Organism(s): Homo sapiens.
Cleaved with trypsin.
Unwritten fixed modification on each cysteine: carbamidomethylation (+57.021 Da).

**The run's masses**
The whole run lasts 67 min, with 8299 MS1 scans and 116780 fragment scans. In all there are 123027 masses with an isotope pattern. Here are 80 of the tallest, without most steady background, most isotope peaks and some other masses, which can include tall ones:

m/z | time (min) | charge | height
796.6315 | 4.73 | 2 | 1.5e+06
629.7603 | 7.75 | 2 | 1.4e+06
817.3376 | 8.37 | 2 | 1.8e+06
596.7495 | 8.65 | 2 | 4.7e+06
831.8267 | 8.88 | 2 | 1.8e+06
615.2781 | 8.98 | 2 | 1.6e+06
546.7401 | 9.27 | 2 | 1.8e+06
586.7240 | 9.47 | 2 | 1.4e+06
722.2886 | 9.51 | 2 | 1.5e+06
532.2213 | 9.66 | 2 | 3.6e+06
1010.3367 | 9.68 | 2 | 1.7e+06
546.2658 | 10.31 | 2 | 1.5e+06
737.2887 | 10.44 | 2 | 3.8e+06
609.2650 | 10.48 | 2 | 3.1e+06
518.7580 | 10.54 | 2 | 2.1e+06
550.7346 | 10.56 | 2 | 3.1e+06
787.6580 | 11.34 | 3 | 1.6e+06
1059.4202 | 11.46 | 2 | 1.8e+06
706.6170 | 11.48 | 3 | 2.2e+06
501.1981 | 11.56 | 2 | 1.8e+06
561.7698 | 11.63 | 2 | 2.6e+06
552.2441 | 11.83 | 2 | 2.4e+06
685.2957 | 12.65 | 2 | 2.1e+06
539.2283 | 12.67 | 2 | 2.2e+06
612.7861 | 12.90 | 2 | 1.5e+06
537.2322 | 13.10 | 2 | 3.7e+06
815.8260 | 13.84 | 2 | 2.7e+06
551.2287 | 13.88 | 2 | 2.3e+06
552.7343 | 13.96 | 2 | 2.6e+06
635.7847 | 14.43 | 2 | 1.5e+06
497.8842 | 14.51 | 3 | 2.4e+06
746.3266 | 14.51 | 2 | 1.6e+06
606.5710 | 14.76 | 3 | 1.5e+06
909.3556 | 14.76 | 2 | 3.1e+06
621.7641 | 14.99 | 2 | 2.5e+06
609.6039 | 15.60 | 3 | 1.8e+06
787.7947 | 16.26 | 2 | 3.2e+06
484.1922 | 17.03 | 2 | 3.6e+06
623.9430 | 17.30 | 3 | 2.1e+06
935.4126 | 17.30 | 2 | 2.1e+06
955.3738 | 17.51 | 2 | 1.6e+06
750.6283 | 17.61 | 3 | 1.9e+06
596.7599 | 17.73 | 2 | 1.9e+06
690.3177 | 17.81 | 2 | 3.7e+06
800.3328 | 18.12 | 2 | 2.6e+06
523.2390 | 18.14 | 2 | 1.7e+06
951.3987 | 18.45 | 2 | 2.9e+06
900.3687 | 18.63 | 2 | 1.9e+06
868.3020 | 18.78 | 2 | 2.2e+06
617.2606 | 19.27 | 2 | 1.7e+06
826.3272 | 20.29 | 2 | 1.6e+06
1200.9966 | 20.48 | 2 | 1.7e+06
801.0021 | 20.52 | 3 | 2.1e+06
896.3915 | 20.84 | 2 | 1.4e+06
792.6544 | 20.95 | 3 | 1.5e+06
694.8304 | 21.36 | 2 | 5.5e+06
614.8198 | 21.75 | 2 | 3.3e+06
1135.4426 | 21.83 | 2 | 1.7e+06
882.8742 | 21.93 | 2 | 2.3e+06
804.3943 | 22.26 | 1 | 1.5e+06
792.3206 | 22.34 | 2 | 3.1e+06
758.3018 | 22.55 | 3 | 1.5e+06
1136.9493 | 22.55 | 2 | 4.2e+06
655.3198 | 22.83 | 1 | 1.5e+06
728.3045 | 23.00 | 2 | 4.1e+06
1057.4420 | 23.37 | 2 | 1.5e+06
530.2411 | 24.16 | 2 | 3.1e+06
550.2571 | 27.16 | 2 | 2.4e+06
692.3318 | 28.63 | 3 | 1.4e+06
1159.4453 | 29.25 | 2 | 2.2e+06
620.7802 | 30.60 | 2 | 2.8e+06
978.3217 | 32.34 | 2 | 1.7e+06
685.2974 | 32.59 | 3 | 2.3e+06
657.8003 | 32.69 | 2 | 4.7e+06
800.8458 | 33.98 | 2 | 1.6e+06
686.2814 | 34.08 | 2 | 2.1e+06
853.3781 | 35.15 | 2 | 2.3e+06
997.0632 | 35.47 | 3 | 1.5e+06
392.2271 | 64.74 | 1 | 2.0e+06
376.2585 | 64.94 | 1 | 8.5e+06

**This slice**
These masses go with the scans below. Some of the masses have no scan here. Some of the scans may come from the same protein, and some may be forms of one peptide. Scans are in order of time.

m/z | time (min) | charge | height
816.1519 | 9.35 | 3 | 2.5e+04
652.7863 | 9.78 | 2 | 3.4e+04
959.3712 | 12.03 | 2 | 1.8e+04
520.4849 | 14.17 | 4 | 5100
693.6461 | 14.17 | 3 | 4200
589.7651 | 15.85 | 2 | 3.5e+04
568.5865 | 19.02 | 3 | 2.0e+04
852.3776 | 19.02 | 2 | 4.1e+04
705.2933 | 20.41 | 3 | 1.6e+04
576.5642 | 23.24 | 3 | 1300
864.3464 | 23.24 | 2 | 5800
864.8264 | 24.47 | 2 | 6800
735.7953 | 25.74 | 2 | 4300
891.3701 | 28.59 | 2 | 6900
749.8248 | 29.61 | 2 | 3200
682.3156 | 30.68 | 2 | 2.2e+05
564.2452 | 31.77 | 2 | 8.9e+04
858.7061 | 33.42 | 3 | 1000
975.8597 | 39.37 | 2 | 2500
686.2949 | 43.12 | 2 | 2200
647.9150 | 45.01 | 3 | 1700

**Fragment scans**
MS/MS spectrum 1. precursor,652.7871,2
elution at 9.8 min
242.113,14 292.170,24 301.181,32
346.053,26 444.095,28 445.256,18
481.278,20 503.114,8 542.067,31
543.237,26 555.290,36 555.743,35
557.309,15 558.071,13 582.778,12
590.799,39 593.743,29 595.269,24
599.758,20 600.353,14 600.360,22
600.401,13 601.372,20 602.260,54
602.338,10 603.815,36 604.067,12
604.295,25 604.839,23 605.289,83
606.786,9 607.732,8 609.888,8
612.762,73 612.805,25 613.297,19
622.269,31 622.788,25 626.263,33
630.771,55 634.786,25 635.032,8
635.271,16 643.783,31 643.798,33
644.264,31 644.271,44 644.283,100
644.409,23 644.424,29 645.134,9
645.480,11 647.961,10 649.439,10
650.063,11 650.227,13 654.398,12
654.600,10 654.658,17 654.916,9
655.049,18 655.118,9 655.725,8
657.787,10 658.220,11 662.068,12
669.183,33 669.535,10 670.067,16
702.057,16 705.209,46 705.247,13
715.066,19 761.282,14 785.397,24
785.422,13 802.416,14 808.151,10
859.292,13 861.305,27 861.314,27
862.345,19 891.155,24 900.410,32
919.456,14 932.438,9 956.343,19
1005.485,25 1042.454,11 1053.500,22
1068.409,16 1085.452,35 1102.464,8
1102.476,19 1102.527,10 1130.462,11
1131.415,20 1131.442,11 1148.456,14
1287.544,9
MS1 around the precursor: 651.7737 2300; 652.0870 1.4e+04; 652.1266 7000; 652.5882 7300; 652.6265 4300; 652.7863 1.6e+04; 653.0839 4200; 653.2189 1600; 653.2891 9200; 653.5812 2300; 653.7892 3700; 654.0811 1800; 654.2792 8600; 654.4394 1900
Peptide: TTGY(ph)SDRPTAR
Conf.: near certain
From: ADP-ribosylation factor GTPase-activating protein 3 (ARFGAP3, Q9NP61)
Assignments:
- 600.36: y5
- 802.42: y7
- 1102.46: y9
- 602.26: y10++
- 705.21: b6
- 861.31: b7
- 1130.46: b10
- 292.17: y5-NH3++
- 785.40: y7-NH3
- 1085.45: y9-NH3
- 593.74: y10-NH3++
- 242.11: b3-H2O
- 643.78: parent-H2O++
- 644.27: parent-NH3++

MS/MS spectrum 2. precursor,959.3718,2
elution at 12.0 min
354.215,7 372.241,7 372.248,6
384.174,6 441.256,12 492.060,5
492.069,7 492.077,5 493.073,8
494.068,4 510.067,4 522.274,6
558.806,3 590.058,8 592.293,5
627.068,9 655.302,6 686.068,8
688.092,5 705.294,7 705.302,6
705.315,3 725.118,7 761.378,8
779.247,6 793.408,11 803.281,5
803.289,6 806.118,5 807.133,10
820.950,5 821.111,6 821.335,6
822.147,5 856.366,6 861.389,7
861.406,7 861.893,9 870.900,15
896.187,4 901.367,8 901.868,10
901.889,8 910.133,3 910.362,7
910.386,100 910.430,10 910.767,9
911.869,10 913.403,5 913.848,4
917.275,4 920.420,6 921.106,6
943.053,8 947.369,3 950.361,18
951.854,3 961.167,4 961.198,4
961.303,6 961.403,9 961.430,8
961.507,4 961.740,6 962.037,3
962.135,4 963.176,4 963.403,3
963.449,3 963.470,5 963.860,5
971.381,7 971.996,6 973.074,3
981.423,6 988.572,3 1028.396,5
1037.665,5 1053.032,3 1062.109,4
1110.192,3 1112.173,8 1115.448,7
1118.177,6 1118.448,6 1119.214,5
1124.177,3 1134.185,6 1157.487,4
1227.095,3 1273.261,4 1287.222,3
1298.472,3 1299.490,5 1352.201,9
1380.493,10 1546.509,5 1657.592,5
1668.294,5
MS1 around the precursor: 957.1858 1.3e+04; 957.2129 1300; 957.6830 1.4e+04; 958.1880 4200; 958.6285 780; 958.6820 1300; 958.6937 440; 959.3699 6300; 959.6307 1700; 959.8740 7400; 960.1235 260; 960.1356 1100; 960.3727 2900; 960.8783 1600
Peptide: SRKS(ph)PS(ph)PAGGGSS(ph)PYSR
Conf.: toss-up
Other contenders: SRKS(ph)PS(ph)PAGGGS(ph)SPYSR - long shot
From: Cyclin-dependent kinase 13 (CDK13, Q14004), if the peptide is right
Assignments, assuming the first:
- 522.27: y4
- 947.37: y9
- 1115.45: y11
- 1546.51: y14
- 372.24: b3
- 803.28: b6
- 971.38: b8
- 1028.40: b9
- 920.42: y10-H3PO4
- 1657.59: y15-NH3
- 441.26: b4-H3PO4
- 705.30: b6-H3PO4
- 1298.47: b13-H3PO4
- 910.39: parent-H3PO4++
- 950.36: parent-H2O++

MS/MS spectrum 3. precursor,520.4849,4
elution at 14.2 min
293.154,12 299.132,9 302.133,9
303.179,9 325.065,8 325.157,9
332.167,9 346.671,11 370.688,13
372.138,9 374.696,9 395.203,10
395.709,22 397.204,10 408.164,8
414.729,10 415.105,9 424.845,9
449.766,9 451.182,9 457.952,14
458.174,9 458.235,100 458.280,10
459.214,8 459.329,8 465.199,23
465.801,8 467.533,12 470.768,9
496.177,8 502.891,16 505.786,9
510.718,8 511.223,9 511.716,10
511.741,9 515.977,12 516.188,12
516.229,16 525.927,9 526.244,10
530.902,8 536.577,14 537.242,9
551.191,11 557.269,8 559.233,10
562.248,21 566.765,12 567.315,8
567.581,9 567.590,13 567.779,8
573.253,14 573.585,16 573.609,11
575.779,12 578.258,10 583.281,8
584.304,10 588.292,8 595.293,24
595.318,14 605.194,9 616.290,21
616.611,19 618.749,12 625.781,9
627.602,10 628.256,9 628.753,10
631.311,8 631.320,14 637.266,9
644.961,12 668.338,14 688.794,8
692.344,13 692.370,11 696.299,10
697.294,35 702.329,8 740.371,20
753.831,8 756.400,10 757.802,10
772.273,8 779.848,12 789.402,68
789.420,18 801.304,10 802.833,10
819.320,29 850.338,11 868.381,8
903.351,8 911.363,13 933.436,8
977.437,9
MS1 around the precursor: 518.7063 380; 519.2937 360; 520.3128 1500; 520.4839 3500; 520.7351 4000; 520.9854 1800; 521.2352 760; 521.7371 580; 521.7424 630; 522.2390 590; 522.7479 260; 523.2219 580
Peptide: QSQQTLY(ph)HSHPPHPADR
Conf.: near certain
From: Kazrin (KAZN, Q674X7)
Assignments:
- 458.24: y4
- 595.29: y5
- 692.34: y6
- 346.67: y6++
- 789.40: y7
- 395.20: y7++
- 575.78: y10++
- 697.29: y11++
- 465.20: y11+++
- 753.83: y12++
- 502.89: y12+++
- 536.58: y13+++
- 868.38: y14++
- 573.25: b5
- 573.59: b14+++
- 578.26: y5-NH3
- 566.77: y10-H2O++
- 688.79: y11-NH3++
- 668.34: b6-H2O
- 911.36: b7-H2O
- 637.27: b10-NH3++
- 802.83: b13-NH3++
- 515.98: parent-H2O++++
- 516.23: parent-NH3++++

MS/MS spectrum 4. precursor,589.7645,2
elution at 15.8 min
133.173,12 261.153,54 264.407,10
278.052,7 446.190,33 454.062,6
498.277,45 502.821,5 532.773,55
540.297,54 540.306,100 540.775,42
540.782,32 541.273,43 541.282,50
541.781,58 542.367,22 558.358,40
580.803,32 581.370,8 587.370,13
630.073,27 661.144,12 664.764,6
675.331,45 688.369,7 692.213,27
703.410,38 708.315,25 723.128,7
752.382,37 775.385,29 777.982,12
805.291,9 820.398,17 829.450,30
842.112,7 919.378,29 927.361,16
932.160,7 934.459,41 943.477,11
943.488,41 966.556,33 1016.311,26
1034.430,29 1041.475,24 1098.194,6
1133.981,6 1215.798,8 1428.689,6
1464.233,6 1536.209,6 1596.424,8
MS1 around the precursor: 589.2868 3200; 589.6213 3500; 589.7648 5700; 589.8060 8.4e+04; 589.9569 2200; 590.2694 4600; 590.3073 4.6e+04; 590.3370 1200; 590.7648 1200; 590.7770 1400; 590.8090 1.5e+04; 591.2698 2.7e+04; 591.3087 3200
Peptide: HNGS(ph)SEILNK
Conf.: very likely
Other contenders: HNGSS(ph)EILNK - long shot
From: Disks large homolog 5 (DLG5, Q8TDM6)
Assignments, assuming the first:
- 703.41: y6
- 1041.48: y9
- 692.21: b6
- 805.29: b7
- 829.45: y8-H3PO4
- 943.49: y9-H3PO4
- 820.40: b8-H3PO4
- 934.46: b9-H3PO4
- 540.78: parent-H3PO4++
- 541.27: parent-H3PO4++ iso1

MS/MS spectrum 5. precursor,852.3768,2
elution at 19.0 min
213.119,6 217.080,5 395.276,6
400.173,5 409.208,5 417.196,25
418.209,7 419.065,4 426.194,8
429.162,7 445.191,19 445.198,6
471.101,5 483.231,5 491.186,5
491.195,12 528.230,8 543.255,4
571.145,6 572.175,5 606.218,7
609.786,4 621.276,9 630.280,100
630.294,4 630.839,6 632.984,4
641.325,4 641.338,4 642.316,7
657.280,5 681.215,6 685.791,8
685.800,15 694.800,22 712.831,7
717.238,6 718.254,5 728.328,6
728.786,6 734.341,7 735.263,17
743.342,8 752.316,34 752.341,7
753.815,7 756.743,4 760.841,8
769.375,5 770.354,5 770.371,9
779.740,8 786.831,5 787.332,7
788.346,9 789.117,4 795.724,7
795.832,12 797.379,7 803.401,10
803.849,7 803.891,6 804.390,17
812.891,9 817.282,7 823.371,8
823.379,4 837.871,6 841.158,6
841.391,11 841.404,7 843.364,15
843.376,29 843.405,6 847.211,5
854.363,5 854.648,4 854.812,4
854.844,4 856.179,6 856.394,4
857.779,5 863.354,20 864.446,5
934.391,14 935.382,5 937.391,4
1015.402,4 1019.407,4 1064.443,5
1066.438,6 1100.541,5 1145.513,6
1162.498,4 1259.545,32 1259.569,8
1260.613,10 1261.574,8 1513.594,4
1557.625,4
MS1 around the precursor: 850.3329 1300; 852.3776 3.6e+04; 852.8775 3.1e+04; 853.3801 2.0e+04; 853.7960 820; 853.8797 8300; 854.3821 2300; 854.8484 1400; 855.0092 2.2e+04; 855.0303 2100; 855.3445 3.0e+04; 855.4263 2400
Peptide: LSDEPVEAKEDY(ph)TK
Conf.: near certain
From: Ribonuclease H2 subunit B (RNASEH2B, Q5TBB1)
Assignments:
- 491.19: y3
- 606.22: y4
- 735.26: y5
- 863.35: y6
- 934.39: y7
- 1162.50: y9
- 1259.55: y10
- 630.28: y10++
- 694.80: y11++
- 752.32: y12++
- 795.83: y13++
- 445.19: b4
- 770.35: b7
- 841.39: b8
- 728.79: b12++
- 1557.63: b13
- 717.24: y5-H2O
- 621.28: y10-H2O++
- 685.80: y11-H2O++
- 786.83: y13-H2O++
- 752.34: b7-H2O
- 823.38: b8-H2O
- 417.20: a4
- 843.36: parent-H2O++
- 429.16: SDEP internal
- 787.33: y13-H2O++ iso1

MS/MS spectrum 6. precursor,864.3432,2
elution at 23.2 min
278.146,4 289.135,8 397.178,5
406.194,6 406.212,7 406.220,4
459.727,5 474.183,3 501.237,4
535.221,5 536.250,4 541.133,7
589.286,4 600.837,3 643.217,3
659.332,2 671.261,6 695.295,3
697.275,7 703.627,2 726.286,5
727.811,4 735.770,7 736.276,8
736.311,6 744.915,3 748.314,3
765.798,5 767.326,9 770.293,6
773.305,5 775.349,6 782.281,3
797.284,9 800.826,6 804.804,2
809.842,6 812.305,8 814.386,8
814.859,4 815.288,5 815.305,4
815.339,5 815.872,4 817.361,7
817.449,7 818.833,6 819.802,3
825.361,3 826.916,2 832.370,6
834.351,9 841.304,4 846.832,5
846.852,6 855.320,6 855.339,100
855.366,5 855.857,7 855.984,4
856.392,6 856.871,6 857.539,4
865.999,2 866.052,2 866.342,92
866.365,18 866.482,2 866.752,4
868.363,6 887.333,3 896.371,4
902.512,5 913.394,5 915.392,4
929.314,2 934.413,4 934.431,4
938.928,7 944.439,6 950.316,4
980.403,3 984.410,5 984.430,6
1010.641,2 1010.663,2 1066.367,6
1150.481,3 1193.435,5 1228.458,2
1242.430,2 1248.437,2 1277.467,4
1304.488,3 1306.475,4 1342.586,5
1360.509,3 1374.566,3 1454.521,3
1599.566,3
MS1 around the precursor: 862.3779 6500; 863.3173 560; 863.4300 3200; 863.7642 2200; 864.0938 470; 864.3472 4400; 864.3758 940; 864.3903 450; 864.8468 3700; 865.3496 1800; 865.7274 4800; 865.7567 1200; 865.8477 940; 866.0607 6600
Peptide: EKQDY(ph)AFACEQMK
Conf.: near certain
From: Leukocyte receptor cluster member 8 (LENG8, Q96PV6)
Assignments:
- 406.21: y3
- 695.30: y5
- 913.39: y7
- 984.43: y8
- 735.77: y11++
- 501.24: b4
- 815.31: b6
- 1193.44: b9
- 748.31: y6-H2O
- 896.37: y7-NH3
- 797.28: b6-H2O
- 1304.49: b10-H2O
- 782.28: b12-H2O++
- 855.34: parent-H2O++
- 736.28: y11++ iso1

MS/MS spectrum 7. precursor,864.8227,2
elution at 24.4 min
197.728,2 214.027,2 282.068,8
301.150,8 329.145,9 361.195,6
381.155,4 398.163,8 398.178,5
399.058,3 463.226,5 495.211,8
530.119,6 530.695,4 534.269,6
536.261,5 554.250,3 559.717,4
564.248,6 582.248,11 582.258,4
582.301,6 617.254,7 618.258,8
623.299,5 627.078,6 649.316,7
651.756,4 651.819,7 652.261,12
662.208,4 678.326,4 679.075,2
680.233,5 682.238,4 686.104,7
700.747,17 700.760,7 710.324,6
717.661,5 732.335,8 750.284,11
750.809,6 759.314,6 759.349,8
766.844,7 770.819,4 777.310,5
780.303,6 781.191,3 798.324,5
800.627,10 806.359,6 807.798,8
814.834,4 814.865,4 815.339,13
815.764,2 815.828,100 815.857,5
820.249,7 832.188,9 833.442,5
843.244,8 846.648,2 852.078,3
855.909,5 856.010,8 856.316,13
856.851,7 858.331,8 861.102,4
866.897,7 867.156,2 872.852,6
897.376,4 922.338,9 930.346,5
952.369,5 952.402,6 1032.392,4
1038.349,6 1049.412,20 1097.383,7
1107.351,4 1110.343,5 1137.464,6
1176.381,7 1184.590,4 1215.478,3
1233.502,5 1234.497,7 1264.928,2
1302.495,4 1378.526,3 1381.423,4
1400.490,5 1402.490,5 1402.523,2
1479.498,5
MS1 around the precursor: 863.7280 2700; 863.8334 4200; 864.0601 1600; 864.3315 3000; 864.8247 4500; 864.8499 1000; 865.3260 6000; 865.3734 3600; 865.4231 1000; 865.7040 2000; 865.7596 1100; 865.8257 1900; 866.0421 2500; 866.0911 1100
Peptide: GGDVS(ph)PSPY(ph)SSSSWR
Conf.: near certain
From: Cyclin-dependent kinase 13 (CDK13, Q14004)
Assignments:
- 361.20: y2
- 952.37: y7
- 1049.41: y8
- 1233.50: y10
- 617.25: y10++
- 1400.49: y11
- 700.75: y11++
- 750.28: y12++
- 807.80: y13++
- 329.15: b4
- 680.23: b7
- 1107.35: b10
- 1032.39: y8-NH3
- 559.72: y9-H2O++
- 1215.48: y10-H2O
- 1302.50: y11-H3PO4
- 651.76: y11-H3PO4++
- 398.16: b5-H3PO4
- 495.21: b6-H3PO4
- 582.25: b7-H3PO4
- 662.21: b7-H2O
- 922.34: b9-H3PO4
- 1176.38: b11-H2O
- 301.15: a4
- 815.83: parent-H3PO4++
- 856.32: parent-NH3++

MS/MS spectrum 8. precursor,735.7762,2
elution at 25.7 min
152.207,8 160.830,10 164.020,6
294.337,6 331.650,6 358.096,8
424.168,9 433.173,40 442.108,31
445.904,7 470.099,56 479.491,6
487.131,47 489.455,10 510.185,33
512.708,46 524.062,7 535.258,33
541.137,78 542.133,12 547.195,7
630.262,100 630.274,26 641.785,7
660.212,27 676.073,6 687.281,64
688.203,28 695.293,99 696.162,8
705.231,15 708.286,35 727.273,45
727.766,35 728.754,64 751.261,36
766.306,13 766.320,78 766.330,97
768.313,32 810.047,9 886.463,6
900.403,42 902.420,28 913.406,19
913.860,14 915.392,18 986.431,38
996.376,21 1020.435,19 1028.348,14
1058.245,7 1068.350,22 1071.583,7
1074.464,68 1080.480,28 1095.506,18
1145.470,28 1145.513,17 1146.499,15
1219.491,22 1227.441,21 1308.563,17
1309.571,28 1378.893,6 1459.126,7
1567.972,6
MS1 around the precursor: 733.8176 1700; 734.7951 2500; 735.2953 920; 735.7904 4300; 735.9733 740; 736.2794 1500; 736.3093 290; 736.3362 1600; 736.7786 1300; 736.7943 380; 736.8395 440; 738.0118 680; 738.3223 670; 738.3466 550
Peptide: QDY(ph)AFACEQMK
Conf.: near certain
From: Leukocyte receptor cluster member 8 (LENG8, Q96PV6)
Assignments:
- 535.26: y4
- 695.29: y5
- 766.32: y6
- 913.41: y7
- 1227.44: y9
- 487.13: b3
- 705.23: b5
- 470.10: b3-NH3
- 541.14: b4-NH3
- 688.20: b5-NH3
- 727.27: parent-NH3++

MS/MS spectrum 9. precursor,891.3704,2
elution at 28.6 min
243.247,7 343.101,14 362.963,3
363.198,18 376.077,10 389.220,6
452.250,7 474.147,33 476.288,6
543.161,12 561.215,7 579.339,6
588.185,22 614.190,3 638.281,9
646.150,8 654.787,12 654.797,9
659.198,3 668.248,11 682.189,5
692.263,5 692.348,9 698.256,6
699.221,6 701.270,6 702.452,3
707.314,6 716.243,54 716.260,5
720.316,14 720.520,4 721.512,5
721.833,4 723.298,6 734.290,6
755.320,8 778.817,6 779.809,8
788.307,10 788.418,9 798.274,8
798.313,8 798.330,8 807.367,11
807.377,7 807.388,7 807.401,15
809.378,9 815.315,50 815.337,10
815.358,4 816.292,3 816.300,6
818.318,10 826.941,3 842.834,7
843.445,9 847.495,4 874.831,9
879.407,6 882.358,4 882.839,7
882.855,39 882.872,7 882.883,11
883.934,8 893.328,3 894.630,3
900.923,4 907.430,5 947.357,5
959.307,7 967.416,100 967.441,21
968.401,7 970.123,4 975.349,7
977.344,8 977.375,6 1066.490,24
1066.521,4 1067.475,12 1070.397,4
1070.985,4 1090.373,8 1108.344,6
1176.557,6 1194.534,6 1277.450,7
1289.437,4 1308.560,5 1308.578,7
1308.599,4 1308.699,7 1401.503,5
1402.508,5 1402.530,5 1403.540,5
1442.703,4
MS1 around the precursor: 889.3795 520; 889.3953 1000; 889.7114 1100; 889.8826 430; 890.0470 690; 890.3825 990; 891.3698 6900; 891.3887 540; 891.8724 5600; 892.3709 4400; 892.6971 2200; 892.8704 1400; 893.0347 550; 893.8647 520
Peptide: VY(ph)MNQVCDDTITSR
Conf.: near certain
From: Armadillo repeat-containing X-linked protein 3 (ARMCX3, Q9UH62)
Assignments:
- 363.20: y3
- 476.29: y4
- 692.35: y6
- 807.39: y7
- 967.42: y8
- 1066.49: y9
- 1194.53: y10
- 1308.58: y11
- 654.80: y11++
- 720.32: y12++
- 343.10: b2
- 474.15: b3
- 588.19: b4
- 716.24: b5
- 815.32: b6
- 975.35: b7
- 1090.37: b8
- 699.22: b5-NH3
- 798.27: b6-NH3
- 1289.44: b10-NH3
- 1401.50: b11-H2O
- 1402.51: b11-NH3
- 947.36: a7
- 882.36: parent-H2O++
- 882.86: parent-NH3++

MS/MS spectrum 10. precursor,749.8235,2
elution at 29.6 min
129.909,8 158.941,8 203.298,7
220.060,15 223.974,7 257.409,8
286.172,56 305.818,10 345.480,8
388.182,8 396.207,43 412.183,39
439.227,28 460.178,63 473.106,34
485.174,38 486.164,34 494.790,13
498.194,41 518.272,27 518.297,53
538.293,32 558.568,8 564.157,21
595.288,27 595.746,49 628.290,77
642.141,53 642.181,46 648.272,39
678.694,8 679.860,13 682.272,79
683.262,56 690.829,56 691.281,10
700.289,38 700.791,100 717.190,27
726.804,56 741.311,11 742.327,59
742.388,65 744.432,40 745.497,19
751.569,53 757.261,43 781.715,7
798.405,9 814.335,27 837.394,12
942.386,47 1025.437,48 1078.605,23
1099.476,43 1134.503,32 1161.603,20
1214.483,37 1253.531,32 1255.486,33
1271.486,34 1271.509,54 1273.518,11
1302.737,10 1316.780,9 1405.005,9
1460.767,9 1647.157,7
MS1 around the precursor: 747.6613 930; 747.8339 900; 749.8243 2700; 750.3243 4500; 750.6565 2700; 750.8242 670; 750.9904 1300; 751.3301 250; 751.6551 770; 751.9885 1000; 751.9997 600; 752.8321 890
Peptide: VQGDNY(ph)GFVTYR
Conf.: near certain
From: Peroxisome proliferator-activated receptor gamma coactivator-related protein 1 (PPRC1, Q5VV67)
Assignments:
- 439.23: y3
- 538.29: y4
- 742.39: y6
- 1099.48: y8
- 1214.48: y9
- 1271.51: y10
- 700.29: y11++
- 757.26: b6
- 691.28: y11-H2O++
- 741.31: parent-NH3++

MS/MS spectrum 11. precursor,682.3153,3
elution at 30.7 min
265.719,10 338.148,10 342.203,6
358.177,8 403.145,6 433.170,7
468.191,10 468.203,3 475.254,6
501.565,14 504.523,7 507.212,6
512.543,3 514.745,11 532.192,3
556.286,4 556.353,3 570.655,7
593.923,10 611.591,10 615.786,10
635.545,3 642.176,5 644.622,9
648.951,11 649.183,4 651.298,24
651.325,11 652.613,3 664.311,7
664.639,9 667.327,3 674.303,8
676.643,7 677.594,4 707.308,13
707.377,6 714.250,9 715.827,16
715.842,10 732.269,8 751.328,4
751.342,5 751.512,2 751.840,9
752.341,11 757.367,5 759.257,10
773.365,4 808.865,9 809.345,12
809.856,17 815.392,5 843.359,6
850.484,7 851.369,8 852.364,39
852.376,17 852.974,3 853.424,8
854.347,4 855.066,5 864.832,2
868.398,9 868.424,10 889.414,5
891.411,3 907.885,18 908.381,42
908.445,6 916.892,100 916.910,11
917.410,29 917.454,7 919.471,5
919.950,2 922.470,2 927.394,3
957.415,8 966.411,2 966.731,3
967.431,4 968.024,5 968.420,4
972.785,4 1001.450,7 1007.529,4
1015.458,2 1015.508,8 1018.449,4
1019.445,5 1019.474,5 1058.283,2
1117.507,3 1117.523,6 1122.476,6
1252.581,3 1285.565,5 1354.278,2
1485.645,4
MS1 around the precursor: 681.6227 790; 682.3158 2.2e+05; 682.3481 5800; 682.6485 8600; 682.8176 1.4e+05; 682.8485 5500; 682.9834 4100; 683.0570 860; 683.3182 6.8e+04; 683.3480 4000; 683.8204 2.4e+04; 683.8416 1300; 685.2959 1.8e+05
Peptide: LVESDAEAEAVREVY(ph)ER
Conf.: near certain
From: Crooked neck-like protein 1 (CRNKL1, Q9BZJ0)
Assignments:
- 615.79: y9++
- 651.30: y10++
- 715.83: y11++
- 751.34: y12++
- 808.87: y13++
- 852.36: y14++
- 916.89: y15++
- 966.41: y16++
- 644.62: y16+++
- 342.20: b3
- 815.39: b8
- 1015.46: b10
- 707.31: y11-NH3++
- 843.36: y14-H2O++
- 907.89: y15-H2O++
- 908.38: y15-NH3++
- 957.42: y16-H2O++
- 927.39: b16-NH3++
- 676.64: parent-NH3+++
- 403.15: ESDA internal

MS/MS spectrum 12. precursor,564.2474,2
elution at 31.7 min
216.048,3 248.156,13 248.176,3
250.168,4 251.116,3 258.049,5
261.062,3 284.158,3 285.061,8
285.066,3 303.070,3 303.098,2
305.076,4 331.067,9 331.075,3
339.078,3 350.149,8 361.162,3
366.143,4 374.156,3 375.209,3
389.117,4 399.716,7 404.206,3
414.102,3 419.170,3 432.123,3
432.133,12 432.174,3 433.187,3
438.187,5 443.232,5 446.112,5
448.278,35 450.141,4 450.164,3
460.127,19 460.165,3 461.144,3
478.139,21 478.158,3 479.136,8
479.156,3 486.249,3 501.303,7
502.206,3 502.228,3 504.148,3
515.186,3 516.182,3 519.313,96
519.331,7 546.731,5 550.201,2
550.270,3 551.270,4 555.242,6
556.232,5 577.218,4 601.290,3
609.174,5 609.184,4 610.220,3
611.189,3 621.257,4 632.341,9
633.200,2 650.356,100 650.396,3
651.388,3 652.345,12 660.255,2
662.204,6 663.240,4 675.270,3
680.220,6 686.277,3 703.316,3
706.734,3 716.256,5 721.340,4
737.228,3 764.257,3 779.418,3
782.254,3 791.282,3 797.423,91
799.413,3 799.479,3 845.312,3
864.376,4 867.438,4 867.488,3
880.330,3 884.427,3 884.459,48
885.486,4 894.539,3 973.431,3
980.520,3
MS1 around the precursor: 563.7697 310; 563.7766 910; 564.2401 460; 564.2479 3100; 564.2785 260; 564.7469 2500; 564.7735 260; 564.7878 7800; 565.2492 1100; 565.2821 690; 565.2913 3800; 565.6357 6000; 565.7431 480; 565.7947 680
Peptide: Y(ph)SFMATVTK
Conf.: near certain
From: S-adenosylhomocysteine hydrolase-like protein 1 (AHCYL1, O43865)
Assignments:
- 248.16: y2
- 448.28: y4
- 519.31: y5
- 650.36: y6
- 797.42: y7
- 884.46: y8
- 331.07: b2
- 478.14: b3
- 609.17: b4
- 680.22: b5
- 880.33: b7
- 501.30: y5-H2O
- 632.34: y6-H2O
- 779.42: y7-H2O
- 867.44: y8-NH3
- 460.13: b3-H2O
- 662.20: b5-H2O
- 303.07: a2
- 450.14: a3
- 555.24: parent-H2O++

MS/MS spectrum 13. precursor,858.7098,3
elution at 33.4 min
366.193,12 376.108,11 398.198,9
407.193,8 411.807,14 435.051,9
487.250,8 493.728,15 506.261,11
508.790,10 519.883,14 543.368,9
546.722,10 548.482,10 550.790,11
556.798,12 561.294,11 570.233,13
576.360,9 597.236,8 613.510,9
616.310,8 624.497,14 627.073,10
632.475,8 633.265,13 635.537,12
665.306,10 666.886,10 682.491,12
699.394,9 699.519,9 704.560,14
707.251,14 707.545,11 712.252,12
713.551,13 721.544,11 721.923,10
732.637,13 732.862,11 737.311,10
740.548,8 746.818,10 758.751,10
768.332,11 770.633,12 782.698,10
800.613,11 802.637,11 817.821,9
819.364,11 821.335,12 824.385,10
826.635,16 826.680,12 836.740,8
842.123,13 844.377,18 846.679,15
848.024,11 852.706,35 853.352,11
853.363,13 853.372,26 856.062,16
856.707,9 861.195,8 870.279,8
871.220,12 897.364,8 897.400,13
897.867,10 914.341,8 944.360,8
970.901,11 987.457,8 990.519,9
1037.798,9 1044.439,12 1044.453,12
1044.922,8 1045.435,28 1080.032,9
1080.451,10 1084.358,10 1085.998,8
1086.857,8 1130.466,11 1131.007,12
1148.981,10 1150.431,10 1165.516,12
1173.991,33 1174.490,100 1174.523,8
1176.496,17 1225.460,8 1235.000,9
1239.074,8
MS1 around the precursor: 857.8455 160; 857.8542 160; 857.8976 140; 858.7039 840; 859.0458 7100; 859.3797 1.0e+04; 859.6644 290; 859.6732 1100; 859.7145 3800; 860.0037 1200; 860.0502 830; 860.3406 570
Peptide: VQSTAFFSGDQASTDKEEDY(ph)IR
Conf.: long shot
Other contenders: VQSTAFFSGDQAS(ph)TDKEEDYIR - long shot; VQSTAFFSGDQAST(ph)DKEEDYIR - long shot
From: Ribonuclease H2 subunit B (RNASEH2B, Q5TBB1), if the peptide is right
Assignments, assuming the first:
- 897.36: y15++
- 970.90: y16++
- 1044.44: y17++
- 1130.47: y19++
- 1173.99: y20++
- 487.25: b5
- 398.20: b4-H2O
- 616.31: b6-H2O
- 852.71: parent-H2O+++
- 897.87: y15++ iso1

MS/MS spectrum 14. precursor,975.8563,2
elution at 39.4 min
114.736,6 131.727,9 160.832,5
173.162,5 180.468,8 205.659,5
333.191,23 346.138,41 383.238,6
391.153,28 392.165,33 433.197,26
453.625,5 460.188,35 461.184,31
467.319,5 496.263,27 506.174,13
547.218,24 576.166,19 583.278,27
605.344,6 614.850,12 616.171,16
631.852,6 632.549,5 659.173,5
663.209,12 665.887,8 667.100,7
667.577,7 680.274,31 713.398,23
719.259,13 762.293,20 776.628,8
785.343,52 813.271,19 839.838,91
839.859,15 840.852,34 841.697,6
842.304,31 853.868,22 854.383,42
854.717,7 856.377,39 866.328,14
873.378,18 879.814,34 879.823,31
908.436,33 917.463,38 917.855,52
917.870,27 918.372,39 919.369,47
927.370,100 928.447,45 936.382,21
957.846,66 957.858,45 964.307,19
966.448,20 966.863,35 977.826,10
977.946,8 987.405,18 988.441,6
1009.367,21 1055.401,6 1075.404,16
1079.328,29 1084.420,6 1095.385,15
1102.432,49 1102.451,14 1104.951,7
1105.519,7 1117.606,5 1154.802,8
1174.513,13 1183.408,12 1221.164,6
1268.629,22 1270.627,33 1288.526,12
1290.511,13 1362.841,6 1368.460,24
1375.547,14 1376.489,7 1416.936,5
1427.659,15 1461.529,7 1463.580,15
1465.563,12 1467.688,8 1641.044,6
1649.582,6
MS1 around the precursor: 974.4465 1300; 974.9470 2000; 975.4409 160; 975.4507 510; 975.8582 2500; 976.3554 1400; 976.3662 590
Peptide: SSSFS(ph)SWDDSSDSYWK
Conf.: toss-up
Other contenders: SSS(ph)FSSWDDSSDSYWK - toss-up; S(ph)SSFSSWDDSSDSYWK - long shot
From: ADP-ribosylation factor GTPase-activating protein 3 (ARFGAP3, Q9NP61)
Assignments, assuming the first:
- 333.19: y2
- 496.26: y3
- 583.28: y4
- 785.34: y6
- 987.41: y8
- 1102.43: y9
- 1288.53: y10
- 1375.55: y11
- 576.17: b5
- 663.21: b6
- 964.31: b8
- 1079.33: b9
- 854.38: y7-H2O
- 1084.42: y9-H2O
- 839.84: y14-H3PO4++
- 879.82: y14-H2O++
- 866.33: b8-H3PO4
- 966.86: parent-H2O++

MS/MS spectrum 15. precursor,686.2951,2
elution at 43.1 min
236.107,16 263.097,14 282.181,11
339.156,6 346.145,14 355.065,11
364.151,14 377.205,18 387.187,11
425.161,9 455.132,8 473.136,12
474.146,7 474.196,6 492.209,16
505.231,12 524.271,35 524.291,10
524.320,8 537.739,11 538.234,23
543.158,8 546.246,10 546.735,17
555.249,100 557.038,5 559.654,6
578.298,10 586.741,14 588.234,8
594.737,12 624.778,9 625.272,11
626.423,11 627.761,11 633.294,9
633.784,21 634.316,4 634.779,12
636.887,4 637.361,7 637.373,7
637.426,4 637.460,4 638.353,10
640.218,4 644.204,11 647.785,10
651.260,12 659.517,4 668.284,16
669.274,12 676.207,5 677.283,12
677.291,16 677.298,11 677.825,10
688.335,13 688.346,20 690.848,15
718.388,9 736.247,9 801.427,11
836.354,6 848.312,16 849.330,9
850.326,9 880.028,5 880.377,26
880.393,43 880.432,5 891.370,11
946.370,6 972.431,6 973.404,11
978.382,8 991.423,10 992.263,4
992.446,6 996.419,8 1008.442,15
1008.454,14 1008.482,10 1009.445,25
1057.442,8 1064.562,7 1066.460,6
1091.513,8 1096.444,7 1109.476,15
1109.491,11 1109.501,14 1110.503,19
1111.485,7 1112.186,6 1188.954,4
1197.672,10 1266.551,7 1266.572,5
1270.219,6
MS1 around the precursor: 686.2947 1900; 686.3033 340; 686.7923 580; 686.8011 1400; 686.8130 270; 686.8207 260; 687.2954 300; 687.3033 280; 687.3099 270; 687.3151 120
Peptide: DFTQY(ph)IFTEK
Conf.: near certain
From: H/ACA ribonucleoprotein complex non-core subunit NAF1 (NAF1, Q96HR8)
Assignments:
- 377.21: y3
- 524.27: y4
- 637.36: y5
- 880.39: y6
- 1008.44: y7
- 1109.49: y8
- 555.25: y8++
- 364.15: b3
- 492.21: b4
- 848.31: b6
- 1096.44: b8
- 991.42: y7-NH3
- 546.25: y8-H2O++
- 546.74: y8-NH3++
- 346.15: b3-H2O
- 474.20: b4-H2O
- 677.29: parent-H2O++

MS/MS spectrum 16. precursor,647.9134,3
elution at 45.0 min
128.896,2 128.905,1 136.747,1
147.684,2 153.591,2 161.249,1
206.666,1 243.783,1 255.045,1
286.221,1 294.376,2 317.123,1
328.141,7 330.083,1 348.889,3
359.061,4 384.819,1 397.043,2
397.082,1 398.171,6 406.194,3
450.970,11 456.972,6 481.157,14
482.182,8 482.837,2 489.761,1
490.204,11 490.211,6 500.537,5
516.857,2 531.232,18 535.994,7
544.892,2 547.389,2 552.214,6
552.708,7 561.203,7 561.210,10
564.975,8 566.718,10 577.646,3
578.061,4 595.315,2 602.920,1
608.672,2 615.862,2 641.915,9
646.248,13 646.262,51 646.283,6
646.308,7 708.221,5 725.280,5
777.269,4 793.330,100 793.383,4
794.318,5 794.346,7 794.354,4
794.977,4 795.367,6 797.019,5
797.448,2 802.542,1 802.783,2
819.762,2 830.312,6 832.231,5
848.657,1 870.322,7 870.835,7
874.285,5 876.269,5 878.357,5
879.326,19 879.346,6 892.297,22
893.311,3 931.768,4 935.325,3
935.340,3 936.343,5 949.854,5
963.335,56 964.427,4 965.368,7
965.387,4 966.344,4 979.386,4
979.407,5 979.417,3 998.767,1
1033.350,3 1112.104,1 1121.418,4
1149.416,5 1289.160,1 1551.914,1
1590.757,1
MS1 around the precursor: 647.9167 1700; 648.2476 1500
Peptide: ANPHNY(ph)DAWFDY(ph)LR
Conf.: very likely
From: Crooked neck-like protein 1 (CRNKL1, Q9BZJ0)
Assignments:
- 531.23: y3
- 646.26: y4
- 793.33: y5
- 979.41: y6
- 490.20: y6++
- 830.31: y11++
- 777.27: b6
- 892.30: b7
- 963.34: b8
- 1149.42: b9
- 870.32: y12-NH3++
- 874.29: b7-H2O
- 935.34: a8
- 1121.42: a9
- 641.92: parent-H2O+++
- 359.06: Y(ph)D internal

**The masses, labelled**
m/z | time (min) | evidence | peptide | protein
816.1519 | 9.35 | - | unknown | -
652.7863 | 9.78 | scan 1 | TTGY(ph)SDRPTAR | ARFGAP3
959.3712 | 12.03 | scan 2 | SRKS(ph)PS(ph)PAGGGSS(ph)PYSR (uncertain) | CDK13, if the peptide is right
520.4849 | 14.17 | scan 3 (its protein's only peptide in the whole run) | QSQQTLY(ph)HSHPPHPADR | KAZN (rests on one peptide)
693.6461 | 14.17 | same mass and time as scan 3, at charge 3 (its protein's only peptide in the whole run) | QSQQTLY(ph)HSHPPHPADR | KAZN (rests on one peptide)
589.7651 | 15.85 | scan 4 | HNGS(ph)SEILNK (site uncertain) | DLG5
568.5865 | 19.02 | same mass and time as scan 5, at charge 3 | LSDEPVEAKEDY(ph)TK | RNASEH2B
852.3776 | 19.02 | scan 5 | LSDEPVEAKEDY(ph)TK | RNASEH2B
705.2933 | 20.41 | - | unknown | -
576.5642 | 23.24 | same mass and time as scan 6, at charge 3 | EKQDY(ph)AFACEQMK | LENG8
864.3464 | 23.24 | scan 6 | EKQDY(ph)AFACEQMK | LENG8
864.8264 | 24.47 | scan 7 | GGDVS(ph)PSPY(ph)SSSSWR | CDK13
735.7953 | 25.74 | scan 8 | QDY(ph)AFACEQMK | LENG8
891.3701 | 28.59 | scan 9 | VY(ph)MNQVCDDTITSR | ARMCX3
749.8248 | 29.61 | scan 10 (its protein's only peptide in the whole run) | VQGDNY(ph)GFVTYR | PPRC1 (rests on one peptide)
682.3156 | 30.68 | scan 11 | LVESDAEAEAVREVY(ph)ER | CRNKL1
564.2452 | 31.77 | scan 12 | Y(ph)SFMATVTK | AHCYL1
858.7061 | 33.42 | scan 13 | VQSTAFFSGDQASTDKEEDY(ph)IR (only a guess) | RNASEH2B, if the peptide is right
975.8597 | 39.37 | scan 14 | SSSFS(ph)SWDDSSDSYWK (site uncertain) | ARFGAP3
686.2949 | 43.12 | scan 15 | DFTQY(ph)IFTEK | NAF1
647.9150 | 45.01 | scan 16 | ANPHNY(ph)DAWFDY(ph)LR | CRNKL1

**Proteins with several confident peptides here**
- Scans 1 and 14: 2 peptides of ADP-ribosylation factor GTPase-activating protein 3 (ARFGAP3, Q9NP61). These scans cover residues 365-380 and 393-403 of its 516 residues.
- Scans 6 and 8: 2 peptides of Leukocyte receptor cluster member 8 (LENG8, Q96PV6). These scans cover residues 592-604 of its 800 residues.
- Scans 11 and 16: 2 peptides of Crooked neck-like protein 1 (CRNKL1, Q9BZJ0). These scans cover residues 486-516 of its 848 residues.